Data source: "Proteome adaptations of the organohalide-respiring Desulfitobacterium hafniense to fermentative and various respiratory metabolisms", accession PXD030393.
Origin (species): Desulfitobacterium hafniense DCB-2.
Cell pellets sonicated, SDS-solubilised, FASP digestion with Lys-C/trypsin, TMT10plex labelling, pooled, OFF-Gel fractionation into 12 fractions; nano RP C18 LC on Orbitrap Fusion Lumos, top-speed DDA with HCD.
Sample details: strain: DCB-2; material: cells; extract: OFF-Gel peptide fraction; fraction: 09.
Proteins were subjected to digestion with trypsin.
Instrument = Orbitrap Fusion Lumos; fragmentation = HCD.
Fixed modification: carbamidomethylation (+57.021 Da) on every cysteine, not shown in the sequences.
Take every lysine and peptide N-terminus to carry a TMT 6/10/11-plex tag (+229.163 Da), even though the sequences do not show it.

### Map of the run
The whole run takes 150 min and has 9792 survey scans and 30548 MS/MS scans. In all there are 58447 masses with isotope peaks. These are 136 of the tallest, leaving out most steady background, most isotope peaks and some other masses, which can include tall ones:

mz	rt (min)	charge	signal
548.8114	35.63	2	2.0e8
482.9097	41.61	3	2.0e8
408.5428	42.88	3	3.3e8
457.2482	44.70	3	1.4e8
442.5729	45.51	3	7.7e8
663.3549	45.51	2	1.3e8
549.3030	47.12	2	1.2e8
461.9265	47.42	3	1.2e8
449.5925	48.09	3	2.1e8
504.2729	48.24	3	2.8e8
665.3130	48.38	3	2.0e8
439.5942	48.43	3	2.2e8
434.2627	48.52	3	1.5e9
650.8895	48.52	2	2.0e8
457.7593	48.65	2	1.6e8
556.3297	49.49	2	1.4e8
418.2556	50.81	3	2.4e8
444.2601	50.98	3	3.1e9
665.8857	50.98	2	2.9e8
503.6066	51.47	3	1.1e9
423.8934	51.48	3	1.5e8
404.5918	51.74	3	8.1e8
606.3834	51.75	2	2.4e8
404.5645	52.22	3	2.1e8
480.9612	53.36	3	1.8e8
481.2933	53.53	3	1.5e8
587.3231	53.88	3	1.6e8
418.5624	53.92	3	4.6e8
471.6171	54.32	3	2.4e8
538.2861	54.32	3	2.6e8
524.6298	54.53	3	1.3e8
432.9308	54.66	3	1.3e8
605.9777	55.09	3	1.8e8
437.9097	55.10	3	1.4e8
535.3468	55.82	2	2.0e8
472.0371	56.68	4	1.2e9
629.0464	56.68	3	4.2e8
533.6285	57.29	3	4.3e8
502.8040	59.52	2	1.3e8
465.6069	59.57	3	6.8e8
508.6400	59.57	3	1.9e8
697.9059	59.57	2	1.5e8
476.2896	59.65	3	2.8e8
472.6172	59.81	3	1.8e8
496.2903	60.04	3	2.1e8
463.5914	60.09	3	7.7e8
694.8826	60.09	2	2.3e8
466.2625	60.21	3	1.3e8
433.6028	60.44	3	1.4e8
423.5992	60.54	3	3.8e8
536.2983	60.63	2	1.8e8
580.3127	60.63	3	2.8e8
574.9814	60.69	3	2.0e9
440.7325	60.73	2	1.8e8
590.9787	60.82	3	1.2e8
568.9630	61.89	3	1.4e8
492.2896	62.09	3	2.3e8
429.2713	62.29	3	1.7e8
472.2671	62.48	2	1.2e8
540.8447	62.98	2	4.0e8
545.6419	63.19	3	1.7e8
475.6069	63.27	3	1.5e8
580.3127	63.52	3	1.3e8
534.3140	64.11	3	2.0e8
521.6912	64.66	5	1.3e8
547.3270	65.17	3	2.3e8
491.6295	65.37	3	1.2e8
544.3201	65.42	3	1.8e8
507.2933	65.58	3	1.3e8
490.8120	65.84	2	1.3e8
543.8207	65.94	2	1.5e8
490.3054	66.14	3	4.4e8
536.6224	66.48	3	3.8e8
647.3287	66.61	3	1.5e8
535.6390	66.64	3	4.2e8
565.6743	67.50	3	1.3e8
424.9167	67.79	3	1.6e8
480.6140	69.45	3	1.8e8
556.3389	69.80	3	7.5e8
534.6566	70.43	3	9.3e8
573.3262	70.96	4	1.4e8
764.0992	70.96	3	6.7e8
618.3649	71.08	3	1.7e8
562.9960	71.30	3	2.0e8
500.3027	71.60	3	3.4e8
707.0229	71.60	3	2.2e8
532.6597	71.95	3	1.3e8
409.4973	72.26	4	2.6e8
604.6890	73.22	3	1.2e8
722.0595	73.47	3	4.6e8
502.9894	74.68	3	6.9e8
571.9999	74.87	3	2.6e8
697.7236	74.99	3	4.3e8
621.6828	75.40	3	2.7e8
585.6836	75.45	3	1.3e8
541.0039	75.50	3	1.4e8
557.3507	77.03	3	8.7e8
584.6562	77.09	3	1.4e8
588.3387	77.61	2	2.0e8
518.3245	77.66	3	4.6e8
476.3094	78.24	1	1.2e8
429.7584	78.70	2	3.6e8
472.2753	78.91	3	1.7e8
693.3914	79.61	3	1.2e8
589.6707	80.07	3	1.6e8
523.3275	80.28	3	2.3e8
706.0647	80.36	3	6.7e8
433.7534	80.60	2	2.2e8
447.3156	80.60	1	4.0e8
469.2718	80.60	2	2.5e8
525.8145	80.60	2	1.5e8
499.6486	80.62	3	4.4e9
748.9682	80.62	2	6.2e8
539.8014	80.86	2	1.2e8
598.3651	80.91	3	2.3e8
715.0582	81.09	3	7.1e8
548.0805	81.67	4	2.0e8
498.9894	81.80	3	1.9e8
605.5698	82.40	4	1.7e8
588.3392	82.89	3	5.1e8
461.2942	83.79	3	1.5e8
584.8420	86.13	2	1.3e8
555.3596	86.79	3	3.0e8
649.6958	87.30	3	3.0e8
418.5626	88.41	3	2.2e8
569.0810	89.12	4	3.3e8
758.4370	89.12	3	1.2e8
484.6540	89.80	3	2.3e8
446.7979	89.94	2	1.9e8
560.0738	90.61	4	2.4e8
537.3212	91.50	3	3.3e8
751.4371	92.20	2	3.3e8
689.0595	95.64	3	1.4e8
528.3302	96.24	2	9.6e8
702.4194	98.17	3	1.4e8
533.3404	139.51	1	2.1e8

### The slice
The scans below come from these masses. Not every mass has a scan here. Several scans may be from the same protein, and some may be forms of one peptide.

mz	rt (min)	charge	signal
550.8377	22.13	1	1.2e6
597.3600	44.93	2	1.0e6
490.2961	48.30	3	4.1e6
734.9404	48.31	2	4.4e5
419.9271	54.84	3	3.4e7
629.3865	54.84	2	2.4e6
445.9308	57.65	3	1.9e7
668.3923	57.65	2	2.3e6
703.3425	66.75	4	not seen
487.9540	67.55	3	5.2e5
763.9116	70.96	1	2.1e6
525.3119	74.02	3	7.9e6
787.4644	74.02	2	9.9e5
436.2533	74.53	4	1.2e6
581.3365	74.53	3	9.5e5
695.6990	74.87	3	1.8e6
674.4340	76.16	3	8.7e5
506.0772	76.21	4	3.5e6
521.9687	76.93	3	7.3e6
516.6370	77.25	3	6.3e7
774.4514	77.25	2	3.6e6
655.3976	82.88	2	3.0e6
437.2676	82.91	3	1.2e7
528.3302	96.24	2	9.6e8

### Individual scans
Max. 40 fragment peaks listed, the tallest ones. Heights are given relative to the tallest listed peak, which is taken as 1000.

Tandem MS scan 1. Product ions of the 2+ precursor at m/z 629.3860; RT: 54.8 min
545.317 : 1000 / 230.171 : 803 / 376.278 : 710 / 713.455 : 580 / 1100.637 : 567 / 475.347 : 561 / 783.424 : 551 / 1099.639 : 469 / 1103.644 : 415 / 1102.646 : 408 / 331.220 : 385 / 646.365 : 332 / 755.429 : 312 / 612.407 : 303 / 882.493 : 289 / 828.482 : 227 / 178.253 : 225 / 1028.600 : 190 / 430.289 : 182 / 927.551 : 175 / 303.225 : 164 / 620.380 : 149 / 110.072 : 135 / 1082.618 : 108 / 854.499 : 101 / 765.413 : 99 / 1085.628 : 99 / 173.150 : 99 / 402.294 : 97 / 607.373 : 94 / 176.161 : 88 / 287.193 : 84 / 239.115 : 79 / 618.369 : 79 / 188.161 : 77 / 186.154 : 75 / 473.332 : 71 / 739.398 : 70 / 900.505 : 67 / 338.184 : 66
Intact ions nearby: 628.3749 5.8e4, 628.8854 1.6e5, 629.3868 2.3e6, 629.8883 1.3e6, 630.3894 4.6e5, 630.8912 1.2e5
Marked peaks: 376.278 y1 +K | 475.347 y2 +V | 612.407 y3 +H | 713.455 y4 +T | 828.482 y5 +D | 927.551 y6 +V | 331.220 b1 +T | 430.289 b2 +V | 545.317 b3 +D | 646.365 b4 +T | 783.424 b5 +H | 882.493 b6 +V | 765.413 b5-18 | 303.225 a1 | 402.294 a2 | 618.369 a4 | 755.429 a5 | 854.499 a6 | 620.380 precursor-18^2 | 239.115 internal TH | 338.184 internal THV | 110.072 H immonium | 230.171 cleaved tag
Likeliest peptide: TVDTHVK (99%)

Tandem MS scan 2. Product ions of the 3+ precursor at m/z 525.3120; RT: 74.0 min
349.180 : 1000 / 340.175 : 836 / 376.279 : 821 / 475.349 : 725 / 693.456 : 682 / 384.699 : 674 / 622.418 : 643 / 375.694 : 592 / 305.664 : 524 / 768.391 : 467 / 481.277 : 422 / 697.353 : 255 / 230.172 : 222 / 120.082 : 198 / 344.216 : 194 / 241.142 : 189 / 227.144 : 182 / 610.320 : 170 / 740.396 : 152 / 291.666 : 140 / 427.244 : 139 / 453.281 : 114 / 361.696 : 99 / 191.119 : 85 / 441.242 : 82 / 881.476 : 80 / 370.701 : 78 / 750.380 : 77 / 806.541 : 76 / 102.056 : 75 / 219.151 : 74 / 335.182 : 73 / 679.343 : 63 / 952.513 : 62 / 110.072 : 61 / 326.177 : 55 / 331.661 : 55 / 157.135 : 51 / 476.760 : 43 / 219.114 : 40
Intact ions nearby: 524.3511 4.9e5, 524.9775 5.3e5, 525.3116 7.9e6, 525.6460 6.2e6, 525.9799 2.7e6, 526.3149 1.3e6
Marked peaks: 376.279 y1 +K | 475.349 y2 +V | 622.418 y3 +F | 693.456 y4 +A | 806.541 y5 +I | 344.216 b1 +N | 481.277 b2 +H | 241.142 b2^2 | 610.320 b3 +E | 305.664 b3^2 | 697.353 b4 +S | 349.180 b4^2 | 768.391 b5 +A | 384.699 b5^2 | 881.476 b6 +I | 441.242 b6^2 | 952.513 b7 +A | 476.760 b7^2 | 679.343 b4-18 | 340.175 b4-18^2 | 750.380 b5-18 | 375.694 b5-18^2 | 453.281 a2 | 740.396 a5 | 191.119 internal AF-28 | 219.114 internal AF | 102.056 E immonium | 110.072 H immonium | 120.082 F immonium | 230.172 cleaved tag
Likeliest peptide: NHESAIAFVK (99%)

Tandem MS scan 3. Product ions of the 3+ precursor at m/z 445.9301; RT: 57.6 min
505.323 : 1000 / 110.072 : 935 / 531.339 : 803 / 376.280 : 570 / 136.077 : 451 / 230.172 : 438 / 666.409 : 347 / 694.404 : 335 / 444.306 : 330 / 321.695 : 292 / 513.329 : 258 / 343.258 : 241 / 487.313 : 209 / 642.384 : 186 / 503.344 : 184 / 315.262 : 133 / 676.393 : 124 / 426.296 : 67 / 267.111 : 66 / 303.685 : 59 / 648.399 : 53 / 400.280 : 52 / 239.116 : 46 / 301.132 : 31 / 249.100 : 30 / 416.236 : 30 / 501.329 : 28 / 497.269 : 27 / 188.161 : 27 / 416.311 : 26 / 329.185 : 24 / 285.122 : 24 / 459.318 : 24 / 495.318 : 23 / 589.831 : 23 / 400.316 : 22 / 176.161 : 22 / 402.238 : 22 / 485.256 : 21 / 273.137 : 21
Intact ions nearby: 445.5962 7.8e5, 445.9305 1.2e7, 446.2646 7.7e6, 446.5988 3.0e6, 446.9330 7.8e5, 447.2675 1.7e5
Marked peaks: 376.280 y1 +K | 505.323 y2 +E | 642.384 y3 +H | 321.695 y3^2 | 497.269 y6^2 +TSY | 343.258 b1 +I | 444.306 b2 +T | 531.339 b3 +S | 694.404 b4 +Y | 416.236 b5^2 +H | 487.313 y2-18 | 426.296 b2-18 | 513.329 b3-18 | 676.393 b4-18 | 315.262 a1 | 416.311 a2 | 503.344 a3 | 666.409 a4 | 239.116 internal HE-28 | 249.100 internal HE-18 | 267.111 internal HE | 273.137 internal YH-28 | 301.132 internal YH | 110.072 H immonium | 136.077 Y immonium | 230.172 cleaved tag
Likeliest peptide: ITSYHEK (99%)

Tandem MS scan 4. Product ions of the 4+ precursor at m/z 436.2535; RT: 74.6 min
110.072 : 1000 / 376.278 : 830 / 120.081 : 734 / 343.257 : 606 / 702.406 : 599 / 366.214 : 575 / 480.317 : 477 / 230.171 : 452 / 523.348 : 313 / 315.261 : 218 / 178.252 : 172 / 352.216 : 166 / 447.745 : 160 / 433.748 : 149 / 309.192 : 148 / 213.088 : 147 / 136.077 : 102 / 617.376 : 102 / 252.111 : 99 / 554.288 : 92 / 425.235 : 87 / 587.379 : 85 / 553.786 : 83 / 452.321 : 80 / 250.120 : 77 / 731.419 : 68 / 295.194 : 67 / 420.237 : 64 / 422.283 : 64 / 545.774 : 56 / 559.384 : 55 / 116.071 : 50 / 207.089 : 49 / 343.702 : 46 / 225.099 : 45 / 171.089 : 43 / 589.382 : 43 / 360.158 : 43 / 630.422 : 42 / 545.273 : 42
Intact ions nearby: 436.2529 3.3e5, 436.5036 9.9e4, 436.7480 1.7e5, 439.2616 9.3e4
Marked peaks: 376.278 y1 +K | 523.348 y2 +F | 343.257 b1 +I | 480.317 b2 +H | 617.376 b3 +H | 309.192 b3^2 | 731.419 b4 +N | 366.214 b4^2 | 447.745 b5^2 +Y | 553.786 b7^2 +PD | 545.273 b7-17^2 | 315.261 a1 | 452.321 a2 | 589.382 a3 | 213.088 internal PD | 252.111 internal HN | 110.072 H immonium | 120.081 F immonium | 136.077 Y immonium | 230.171 cleaved tag | 545.774 b7-17^2 13C | 554.288 b7^2 13C
Likeliest peptide: IHHNYPDLFK (99%)

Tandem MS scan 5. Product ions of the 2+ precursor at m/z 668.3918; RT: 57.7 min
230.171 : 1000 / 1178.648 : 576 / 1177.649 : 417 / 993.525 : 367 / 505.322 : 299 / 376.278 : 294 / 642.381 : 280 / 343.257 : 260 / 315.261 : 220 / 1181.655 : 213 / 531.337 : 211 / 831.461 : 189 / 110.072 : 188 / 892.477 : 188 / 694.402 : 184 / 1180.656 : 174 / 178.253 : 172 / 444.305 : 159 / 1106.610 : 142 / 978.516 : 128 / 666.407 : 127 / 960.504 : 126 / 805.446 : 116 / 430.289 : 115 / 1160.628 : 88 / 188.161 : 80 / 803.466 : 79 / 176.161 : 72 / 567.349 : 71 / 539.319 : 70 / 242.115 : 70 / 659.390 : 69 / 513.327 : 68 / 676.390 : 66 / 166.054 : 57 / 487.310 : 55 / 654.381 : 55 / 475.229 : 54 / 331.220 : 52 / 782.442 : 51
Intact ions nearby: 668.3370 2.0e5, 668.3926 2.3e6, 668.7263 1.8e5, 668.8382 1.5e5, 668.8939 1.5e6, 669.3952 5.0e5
The same neutral mass as scan 3, at another charge and at about the same time. Recurring here: that scan's b1, b2, b3, b4, y1, y2 and y3.
Marked peaks: 376.278 y1 +K | 505.322 y2 +E | 642.381 y3 +H | 805.446 y4 +Y | 892.477 y5 +S | 993.525 y6 +T | 343.257 b1 +I | 444.305 b2 +T | 531.337 b3 +S | 694.402 b4 +Y | 831.461 b5 +H | 960.504 b6 +E | 487.310 y2-18 | 513.327 b3-18 | 676.390 b4-18 | 315.261 a1 | 666.407 a4 | 803.466 a5 | 659.390 precursor-18^2 | 110.072 H immonium | 230.171 cleaved tag
Likeliest peptide: ITSYHEK (99%)

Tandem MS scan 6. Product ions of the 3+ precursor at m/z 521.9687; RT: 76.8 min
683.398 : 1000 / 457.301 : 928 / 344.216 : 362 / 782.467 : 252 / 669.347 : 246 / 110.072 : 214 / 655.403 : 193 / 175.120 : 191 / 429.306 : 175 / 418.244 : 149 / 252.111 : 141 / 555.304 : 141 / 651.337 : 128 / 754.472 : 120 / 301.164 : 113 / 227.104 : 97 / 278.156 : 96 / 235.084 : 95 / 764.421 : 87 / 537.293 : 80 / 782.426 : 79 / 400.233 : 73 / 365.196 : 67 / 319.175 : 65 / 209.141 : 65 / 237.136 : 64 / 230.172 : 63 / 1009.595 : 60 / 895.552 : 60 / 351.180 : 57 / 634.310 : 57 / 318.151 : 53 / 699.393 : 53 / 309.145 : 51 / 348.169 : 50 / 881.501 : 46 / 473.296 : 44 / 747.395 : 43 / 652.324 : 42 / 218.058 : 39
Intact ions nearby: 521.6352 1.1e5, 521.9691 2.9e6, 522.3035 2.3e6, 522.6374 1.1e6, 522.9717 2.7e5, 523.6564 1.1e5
Marked peaks: -
Likeliest peptide: unknown

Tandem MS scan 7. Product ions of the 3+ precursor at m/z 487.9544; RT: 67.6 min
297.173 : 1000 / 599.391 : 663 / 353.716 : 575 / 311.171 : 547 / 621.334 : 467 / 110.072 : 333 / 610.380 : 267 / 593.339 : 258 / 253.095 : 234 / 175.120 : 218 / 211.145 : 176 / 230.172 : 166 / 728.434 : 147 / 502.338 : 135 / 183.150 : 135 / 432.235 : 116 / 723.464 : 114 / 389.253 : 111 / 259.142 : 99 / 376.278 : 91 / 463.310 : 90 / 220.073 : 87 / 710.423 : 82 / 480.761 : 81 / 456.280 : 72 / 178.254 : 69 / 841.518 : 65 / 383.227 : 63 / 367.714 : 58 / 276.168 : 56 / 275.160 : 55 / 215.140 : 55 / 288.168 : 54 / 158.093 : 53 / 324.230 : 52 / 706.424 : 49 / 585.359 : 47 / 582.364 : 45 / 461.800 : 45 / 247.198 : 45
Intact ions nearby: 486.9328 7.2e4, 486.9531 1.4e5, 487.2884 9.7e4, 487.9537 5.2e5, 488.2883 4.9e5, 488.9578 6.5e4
Marked peaks: 175.120 y1 +R | 276.168 y2 +T | 389.253 y3 +I | 502.338 y4 +L | 599.391 y5 +P | 728.434 y6 +E | 841.518 y7 +I | 383.227 b1 +H[+15.9949] | 621.334 b3 +TH | 311.171 b3^2 | 367.714 b4^2 +I | 432.235 b5^2 +E | 480.761 b6^2 +P | 158.093 y1-17 | 259.142 y2-17 | 582.364 y5-17 | 710.423 y6-18 | 456.280 a2 | 593.339 a3 | 183.150 internal PL-28 | 211.145 internal PL | 215.140 internal IT | 324.230 internal PLI | 110.072 H immonium | 230.172 cleaved tag
Likeliest peptide: H[+15.9949]THIEPLITR (70%)

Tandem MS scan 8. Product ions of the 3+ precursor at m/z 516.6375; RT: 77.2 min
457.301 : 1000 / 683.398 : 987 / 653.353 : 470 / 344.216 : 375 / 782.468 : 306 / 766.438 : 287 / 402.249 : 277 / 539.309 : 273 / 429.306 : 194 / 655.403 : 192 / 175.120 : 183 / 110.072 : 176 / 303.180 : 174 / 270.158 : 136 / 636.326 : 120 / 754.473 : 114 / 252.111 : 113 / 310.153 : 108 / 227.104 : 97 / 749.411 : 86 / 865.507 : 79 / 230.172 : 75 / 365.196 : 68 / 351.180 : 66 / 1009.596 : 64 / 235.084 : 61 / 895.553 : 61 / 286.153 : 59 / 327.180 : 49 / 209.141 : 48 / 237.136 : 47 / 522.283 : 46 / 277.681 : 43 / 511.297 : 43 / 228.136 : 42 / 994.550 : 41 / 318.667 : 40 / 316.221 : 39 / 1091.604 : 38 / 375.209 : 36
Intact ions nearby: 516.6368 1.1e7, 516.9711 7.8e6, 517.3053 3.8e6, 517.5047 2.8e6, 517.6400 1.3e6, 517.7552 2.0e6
Marked peaks: 175.120 y1 +R | 303.180 y2 +Q | 402.249 y3 +V | 539.309 y4 +H | 270.158 y4^2 | 653.353 y5 +N | 327.180 y5^2 | 766.438 y6 +L | 865.507 y7 +V | 994.550 y8 +E | 1091.604 y9 +P | 344.216 b1 +N | 457.301 b2 +L | 683.398 b4 +PE | 782.468 b5 +V | 895.553 b6 +L | 1009.596 b7 +N | 286.153 y2-17 | 522.283 y4-17 | 636.326 y5-17 | 318.667 y5-17^2 | 749.411 y6-17 | 375.209 y6-17^2 | 316.221 a1 | 429.306 a2 | 655.403 a4 | 754.473 a5 | 209.141 internal HV-28 | 227.104 internal PE | 228.136 internal LN | 237.136 internal HV | 252.111 internal NH | 351.180 internal NHV | 365.196 internal LNH | 110.072 H immonium | 230.172 cleaved tag
Likeliest peptide: NLPEVLNHVQR (99%)

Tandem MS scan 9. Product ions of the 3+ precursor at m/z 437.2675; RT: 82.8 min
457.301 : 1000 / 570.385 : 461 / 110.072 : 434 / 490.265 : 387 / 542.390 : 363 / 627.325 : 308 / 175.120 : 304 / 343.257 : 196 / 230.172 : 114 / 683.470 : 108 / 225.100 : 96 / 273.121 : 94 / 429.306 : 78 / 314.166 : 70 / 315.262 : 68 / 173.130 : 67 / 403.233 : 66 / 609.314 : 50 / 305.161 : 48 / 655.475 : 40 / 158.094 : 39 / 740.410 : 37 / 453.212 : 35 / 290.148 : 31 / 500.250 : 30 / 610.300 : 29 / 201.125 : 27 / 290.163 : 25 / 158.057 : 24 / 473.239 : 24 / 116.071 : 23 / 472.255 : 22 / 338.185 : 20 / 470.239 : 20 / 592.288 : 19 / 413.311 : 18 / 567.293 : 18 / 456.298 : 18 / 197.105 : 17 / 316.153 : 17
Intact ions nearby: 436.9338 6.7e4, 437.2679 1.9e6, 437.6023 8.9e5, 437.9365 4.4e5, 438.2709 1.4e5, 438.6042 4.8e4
Marked peaks: 175.120 y1 +R | 290.148 y2 +D | 403.233 y3 +L | 490.265 y4 +S | 627.325 y5 +H | 314.166 y5^2 | 740.410 y6 +I | 343.257 b1 +I | 457.301 b2 +N | 570.385 b3 +L | 683.470 b4 +I | 158.094 y1-17 | 273.121 y2-17 | 472.255 y4-18 | 473.239 y4-17 | 609.314 y5-18 | 610.300 y5-17 | 305.161 y5-18^2 | 315.262 a1 | 429.306 a2 | 542.390 a3 | 655.475 a4 | 173.130 internal SL-28 | 197.105 internal HS-28 | 201.125 internal SL | 225.100 internal HS | 316.153 internal SLD | 338.185 internal IHS | 453.212 internal HSLD | 110.072 H immonium | 230.172 cleaved tag
Likeliest peptide: INLIHSLDR (99%)

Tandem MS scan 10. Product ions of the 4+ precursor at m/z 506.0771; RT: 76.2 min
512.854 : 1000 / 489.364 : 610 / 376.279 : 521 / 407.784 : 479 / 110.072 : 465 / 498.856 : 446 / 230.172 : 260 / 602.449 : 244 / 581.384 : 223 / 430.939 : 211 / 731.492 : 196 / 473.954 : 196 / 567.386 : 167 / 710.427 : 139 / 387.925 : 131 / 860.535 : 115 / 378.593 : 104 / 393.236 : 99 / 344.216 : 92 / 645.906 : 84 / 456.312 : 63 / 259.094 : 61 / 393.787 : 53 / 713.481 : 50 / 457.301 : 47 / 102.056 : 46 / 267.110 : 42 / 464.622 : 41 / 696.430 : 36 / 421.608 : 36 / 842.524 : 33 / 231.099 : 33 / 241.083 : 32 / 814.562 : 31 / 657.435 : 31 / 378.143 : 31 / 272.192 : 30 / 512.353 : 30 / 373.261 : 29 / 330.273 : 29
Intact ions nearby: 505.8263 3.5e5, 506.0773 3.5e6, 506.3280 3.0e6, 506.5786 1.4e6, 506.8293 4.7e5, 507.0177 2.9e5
Marked peaks: 376.279 y1 +K | 489.364 y2 +I | 602.449 y3 +I | 731.492 y4 +E | 860.535 y5 +E | 344.216 b1 +N | 457.301 b2 +I | 814.562 b3 +K | 407.784 b3^2 | 456.312 b4^2 +P | 512.854 b5^2 +L | 581.384 b6^2 +H | 387.925 b6^3 | 645.906 b7^2 +E | 430.939 b7^3 | 710.427 b8^2 +E | 473.954 b8^3 | 713.481 y4-18 | 842.524 y5-18 | 231.099 internal EE-28 | 241.083 internal EE-18 | 259.094 internal EE | 267.110 internal HE | 102.056 E immonium | 110.072 H immonium | 230.172 cleaved tag
Likeliest peptide: NIKPLHEEIIK (99%)

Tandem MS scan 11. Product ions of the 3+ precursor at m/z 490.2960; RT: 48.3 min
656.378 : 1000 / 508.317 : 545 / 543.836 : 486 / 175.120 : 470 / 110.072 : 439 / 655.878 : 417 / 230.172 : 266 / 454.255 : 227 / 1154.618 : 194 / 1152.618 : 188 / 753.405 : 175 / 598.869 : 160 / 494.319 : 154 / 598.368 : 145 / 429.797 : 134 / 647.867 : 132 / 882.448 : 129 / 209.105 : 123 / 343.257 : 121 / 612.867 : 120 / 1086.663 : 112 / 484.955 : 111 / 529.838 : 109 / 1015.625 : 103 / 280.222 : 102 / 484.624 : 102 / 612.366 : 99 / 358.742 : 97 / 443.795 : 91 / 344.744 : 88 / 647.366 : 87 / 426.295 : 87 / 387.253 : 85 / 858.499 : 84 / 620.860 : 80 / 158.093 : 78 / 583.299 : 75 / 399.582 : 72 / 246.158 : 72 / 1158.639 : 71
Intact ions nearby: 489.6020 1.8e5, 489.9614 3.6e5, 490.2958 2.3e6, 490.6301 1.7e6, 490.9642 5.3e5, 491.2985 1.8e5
Marked peaks: 175.120 y1 +R | 246.158 y2 +A | 454.255 y4 +AH | 583.299 y5 +E | 753.405 y7 +GL | 882.448 y8 +E | 358.742 b2^2 +KE | 387.253 b3^2 +G | 443.795 b4^2 +L | 1015.625 b5 +E | 508.317 b5^2 | 1086.663 b6 +A | 543.836 b6^2 | 612.366 b7^2 +H | 158.093 y1-17 | 484.624 precursor-17^3 | 209.105 internal AH | 110.072 H immonium | 230.172 cleaved tag | 484.955 precursor-17^3 13C | 612.867 b7^2 13C
Likeliest peptide: KEGLEAHAR (99%)

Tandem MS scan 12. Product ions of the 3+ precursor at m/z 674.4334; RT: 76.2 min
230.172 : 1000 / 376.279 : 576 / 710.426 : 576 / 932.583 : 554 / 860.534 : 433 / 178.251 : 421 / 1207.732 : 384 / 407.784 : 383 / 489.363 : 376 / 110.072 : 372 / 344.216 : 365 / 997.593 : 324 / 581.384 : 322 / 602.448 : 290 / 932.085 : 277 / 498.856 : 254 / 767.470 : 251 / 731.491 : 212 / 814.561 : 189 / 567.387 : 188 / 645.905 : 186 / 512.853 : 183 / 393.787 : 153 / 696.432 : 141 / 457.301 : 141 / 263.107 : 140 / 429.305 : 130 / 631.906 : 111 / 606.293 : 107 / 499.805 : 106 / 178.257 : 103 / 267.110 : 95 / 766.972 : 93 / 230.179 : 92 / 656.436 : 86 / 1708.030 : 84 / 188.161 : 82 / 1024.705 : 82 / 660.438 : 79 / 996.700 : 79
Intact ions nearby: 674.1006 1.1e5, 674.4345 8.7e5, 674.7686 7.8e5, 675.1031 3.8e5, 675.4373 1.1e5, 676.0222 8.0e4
Same neutral mass as scan 10, at another charge and at about the same time. The peaks in common include that scan's b6^2, b7^2, b8^2, y1, y2, y3, y4 and y5.
Marked peaks: 376.279 y1 +K | 489.363 y2 +I | 602.448 y3 +I | 731.491 y4 +E | 860.534 y5 +E | 997.593 y6 +H | 1207.732 y8 +PL | 344.216 b1 +N | 457.301 b2 +I | 814.561 b3 +K | 407.784 b3^2 | 1024.705 b5 +PL | 512.853 b5^2 | 581.384 b6^2 +H | 645.905 b7^2 +E | 710.426 b8^2 +E | 766.972 b9^2 +I | 429.305 a2 | 996.700 a5 | 267.110 internal HE | 606.293 internal PLHEE | 110.072 H immonium | 230.172 cleaved tag
Likeliest peptide: NIKPLHEEIIK (99%)

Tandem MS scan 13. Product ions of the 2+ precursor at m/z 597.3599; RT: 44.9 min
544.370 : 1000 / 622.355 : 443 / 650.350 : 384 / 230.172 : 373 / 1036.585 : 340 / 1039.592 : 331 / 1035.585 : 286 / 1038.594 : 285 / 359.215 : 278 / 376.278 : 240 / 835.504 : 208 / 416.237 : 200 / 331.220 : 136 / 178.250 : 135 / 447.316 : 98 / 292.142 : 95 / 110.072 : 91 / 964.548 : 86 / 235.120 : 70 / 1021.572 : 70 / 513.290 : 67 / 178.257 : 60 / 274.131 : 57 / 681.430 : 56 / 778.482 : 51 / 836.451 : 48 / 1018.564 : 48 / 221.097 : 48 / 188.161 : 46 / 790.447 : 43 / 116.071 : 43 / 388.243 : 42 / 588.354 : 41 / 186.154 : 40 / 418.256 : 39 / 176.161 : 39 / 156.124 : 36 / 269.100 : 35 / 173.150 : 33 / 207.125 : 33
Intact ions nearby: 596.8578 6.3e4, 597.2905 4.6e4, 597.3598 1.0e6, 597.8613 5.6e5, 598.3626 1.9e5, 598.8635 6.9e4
Marked peaks: 376.278 y1 +K | 447.316 y2 +A | 544.370 y3 +P | 681.430 y4 +H | 778.482 y5 +P | 835.504 y6 +G | 418.256 y6^2 | 359.215 b1 +E | 416.237 b2 +G | 513.290 b3 +P | 650.350 b4 +H | 331.220 a1 | 388.243 a2 | 622.355 a4 | 588.354 precursor-18^2 | 207.125 internal PH-28 | 235.120 internal PH | 292.142 internal GPH | 110.072 H immonium | 230.172 cleaved tag
Likeliest peptide: EGPHPAK (99%)

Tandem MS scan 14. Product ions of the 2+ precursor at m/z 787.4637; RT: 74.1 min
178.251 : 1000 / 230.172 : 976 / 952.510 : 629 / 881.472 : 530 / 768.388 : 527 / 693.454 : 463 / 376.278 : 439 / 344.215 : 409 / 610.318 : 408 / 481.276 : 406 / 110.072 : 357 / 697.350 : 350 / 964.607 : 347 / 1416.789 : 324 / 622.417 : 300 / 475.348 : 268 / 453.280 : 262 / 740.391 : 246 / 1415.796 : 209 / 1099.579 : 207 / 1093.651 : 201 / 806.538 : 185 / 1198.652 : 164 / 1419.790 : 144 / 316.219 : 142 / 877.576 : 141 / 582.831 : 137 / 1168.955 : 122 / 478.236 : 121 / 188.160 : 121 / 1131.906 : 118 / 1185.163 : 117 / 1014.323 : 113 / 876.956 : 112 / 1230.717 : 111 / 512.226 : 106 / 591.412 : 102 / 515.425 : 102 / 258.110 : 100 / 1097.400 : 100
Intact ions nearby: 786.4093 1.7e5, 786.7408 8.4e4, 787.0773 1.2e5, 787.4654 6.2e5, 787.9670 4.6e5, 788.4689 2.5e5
Same neutral mass as scan 2, at another charge and at about the same time. Recurring here: that scan's b5, b6, b7, y1, y2, y3, y4 and y5.
Marked peaks: 376.278 y1 +K | 475.348 y2 +V | 622.417 y3 +F | 693.454 y4 +A | 806.538 y5 +I | 877.576 y6 +A | 964.607 y7 +S | 1093.651 y8 +E | 1230.717 y9 +H | 344.215 b1 +N | 481.276 b2 +H | 610.318 b3 +E | 697.350 b4 +S | 768.388 b5 +A | 881.472 b6 +I | 952.510 b7 +A | 1099.579 b8 +F | 1198.652 b9 +V | 316.219 a1 | 453.280 a2 | 740.391 a5 | 110.072 H immonium | 230.172 cleaved tag
Likeliest peptide: NHESAIAFVK (99%)

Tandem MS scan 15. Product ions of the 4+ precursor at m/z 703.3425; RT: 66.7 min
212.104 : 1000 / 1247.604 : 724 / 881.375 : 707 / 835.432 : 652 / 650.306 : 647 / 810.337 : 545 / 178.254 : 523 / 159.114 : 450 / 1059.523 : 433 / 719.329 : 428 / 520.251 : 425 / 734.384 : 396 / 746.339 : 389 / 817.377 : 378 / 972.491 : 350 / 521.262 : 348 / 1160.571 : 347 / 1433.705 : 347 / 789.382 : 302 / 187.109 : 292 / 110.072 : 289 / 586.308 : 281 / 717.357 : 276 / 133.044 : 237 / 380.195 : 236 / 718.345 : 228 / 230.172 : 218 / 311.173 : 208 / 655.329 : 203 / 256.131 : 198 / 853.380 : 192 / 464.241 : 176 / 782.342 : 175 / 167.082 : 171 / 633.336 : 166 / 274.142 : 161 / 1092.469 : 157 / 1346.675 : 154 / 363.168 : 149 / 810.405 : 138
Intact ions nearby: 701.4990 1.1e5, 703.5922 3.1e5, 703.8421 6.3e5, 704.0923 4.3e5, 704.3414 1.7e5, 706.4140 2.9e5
Marked peaks: 520.251 y6 | 633.336 y7 +I | 734.384 y8 +T | 835.432 y9 +T | 972.491 y10 +H | 1059.523 y11 +S | 1160.571 y12 +T | 1247.604 y13 +S | 1346.675 y14 +V | 1433.705 y15 +S | 717.357 y15^2 | 810.405 y17^2 +SV | 464.241 b2 +M[+15.9949]S | 521.262 b3 +G | 650.306 b4 +E | 810.337 b5 +C | 881.375 b6 +A | 1092.469 b8 +PN | 586.308 b4-64 | 746.339 b5-64 | 817.377 b6-64 | 782.342 a5 | 853.380 a6 | 159.114 internal VS-28 | 187.109 internal VS | 212.104 internal PN | 256.131 internal SVS-18 | 274.142 internal SVS | 311.173 internal PNV | 110.072 H immonium | 133.044 C(cam) immonium | 230.172 cleaved tag
Likeliest peptide: M[+15.9949]SGECAPNVSVSVSTSHTTISGGGSR (99%)

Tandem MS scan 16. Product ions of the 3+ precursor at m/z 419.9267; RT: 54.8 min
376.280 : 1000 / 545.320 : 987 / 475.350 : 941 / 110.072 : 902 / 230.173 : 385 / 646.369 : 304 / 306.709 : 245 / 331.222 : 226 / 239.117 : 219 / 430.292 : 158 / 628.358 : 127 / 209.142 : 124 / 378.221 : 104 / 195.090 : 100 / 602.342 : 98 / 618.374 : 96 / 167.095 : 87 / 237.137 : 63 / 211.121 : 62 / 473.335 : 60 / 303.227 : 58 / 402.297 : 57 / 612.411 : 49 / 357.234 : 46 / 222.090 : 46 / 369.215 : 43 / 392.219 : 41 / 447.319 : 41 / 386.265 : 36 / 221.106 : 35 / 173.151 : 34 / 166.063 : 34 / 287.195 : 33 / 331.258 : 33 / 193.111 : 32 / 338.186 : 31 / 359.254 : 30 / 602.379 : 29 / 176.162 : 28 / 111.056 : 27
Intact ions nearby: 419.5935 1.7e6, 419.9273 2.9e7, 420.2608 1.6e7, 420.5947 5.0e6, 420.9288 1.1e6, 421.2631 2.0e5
The same neutral mass as scan 1, at another charge and at about the same time. Shared peaks include scan 1's b1, b2, b3, b4, y1, y2 and y3.
Marked peaks: 376.280 y1 +K | 475.350 y2 +V | 612.411 y3 +H | 306.709 y3^2 | 357.234 y4^2 +T | 331.222 b1 +T | 430.292 b2 +V | 545.320 b3 +D | 646.369 b4 +T | 392.219 b5^2 +H | 359.254 y1-17 | 628.358 b4-18 | 303.227 a1 | 402.297 a2 | 618.374 a4 | 209.142 internal HV-28 | 211.121 internal TH-28 | 221.106 internal TH-18 | 237.137 internal HV | 239.117 internal TH | 338.186 internal THV | 110.072 H immonium | 230.173 cleaved tag
Likeliest peptide: TVDTHVK (99%)

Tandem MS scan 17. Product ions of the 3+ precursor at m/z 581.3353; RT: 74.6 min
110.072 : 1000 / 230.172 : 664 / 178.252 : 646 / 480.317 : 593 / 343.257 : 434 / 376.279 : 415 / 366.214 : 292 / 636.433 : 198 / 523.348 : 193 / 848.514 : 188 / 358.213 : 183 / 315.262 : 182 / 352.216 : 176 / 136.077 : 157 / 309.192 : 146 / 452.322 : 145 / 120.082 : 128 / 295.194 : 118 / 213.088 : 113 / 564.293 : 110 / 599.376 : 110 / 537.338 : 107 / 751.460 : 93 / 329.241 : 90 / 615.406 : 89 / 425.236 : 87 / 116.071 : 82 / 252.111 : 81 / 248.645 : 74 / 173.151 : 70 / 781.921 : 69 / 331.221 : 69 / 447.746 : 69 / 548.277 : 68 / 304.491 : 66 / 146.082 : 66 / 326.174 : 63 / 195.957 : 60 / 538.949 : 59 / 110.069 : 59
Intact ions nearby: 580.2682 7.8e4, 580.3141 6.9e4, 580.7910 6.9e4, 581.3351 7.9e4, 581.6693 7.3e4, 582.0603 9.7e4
Same neutral mass as scan 4, in a different charge state and at about the same time. The peaks in common include scan 4's b1, b2, b3^2, b4^2, b5^2, y1 and y2.
Marked peaks: 376.279 y1 +K | 523.348 y2 +F | 636.433 y3 +L | 751.460 y4 +D | 848.514 y5 +P | 343.257 b1 +I | 480.317 b2 +H | 309.192 b3^2 +H | 366.214 b4^2 +N | 447.746 b5^2 +Y | 315.262 a1 | 452.322 a2 | 213.088 internal PD | 252.111 internal HN | 326.174 internal PDL | 110.072 H immonium | 120.082 F immonium | 136.077 Y immonium | 230.172 cleaved tag
Likeliest peptide: IHHNYPDLFK (99%)

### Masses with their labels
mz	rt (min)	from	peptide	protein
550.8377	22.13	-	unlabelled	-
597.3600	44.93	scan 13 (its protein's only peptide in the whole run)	EGPHPAK	rsmH (rests on one peptide)
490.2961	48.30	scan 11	KEGLEAHAR	hisD
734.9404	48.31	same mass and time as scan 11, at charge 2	KEGLEAHAR	hisD
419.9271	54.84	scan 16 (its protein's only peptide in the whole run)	TVDTHVK	Stage 0 sporulation protein A homolog (B8FRJ5) (rests on one peptide)
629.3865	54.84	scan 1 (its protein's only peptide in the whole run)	TVDTHVK	Stage 0 sporulation protein A homolog (B8FRJ5) (rests on one peptide)
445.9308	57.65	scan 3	ITSYHEK	hisD
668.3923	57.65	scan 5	ITSYHEK	hisD
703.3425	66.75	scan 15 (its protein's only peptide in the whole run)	M[+15.9949]SGECAPNVSVSVSTSHTTISGGGSR	KRT1 of Homo sapiens (or a close relative), a contaminant (rests on one peptide)
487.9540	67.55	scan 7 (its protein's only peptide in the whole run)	H[+15.9949]THIEPLITR (uncertain)	selA, if the peptide is right (rests on one peptide)
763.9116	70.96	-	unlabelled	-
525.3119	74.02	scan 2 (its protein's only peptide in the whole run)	NHESAIAFVK	DUF4116 domain-containing protein (B8FRU2) (rests on one peptide)
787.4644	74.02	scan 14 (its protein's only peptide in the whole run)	NHESAIAFVK	DUF4116 domain-containing protein (B8FRU2) (rests on one peptide)
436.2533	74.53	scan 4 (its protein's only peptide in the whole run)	IHHNYPDLFK	Cysteine-rich domain-containing protein (B8G1M5) (rests on one peptide)
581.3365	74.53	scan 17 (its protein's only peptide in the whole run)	IHHNYPDLFK	Cysteine-rich domain-containing protein (B8G1M5) (rests on one peptide)
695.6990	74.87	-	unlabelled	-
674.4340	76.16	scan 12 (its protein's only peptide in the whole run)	NIKPLHEEIIK	YCII-related (B8FPX8) (rests on one peptide)
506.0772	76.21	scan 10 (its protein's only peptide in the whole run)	NIKPLHEEIIK	YCII-related (B8FPX8) (rests on one peptide)
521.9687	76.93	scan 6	unlabelled	-
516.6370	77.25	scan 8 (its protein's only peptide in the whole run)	NLPEVLNHVQR	Precorrin-2 C20-methyltransferase (B8G235) (rests on one peptide)
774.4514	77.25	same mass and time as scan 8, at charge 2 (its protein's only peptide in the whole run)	NLPEVLNHVQR	Precorrin-2 C20-methyltransferase (B8G235) (rests on one peptide)
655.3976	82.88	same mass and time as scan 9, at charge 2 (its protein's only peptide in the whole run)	INLIHSLDR	Pyridoxal phosphate homeostasis protein (B8FT41) (rests on one peptide)
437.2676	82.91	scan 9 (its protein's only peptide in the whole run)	INLIHSLDR	Pyridoxal phosphate homeostasis protein (B8FT41) (rests on one peptide)
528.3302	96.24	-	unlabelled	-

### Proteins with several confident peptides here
- Scans 3, 5 and 11: 2 peptides of Histidinol dehydrogenase (hisD, B8FP19). These scans cover residues 90-96 and 410-418 of its 426 residues.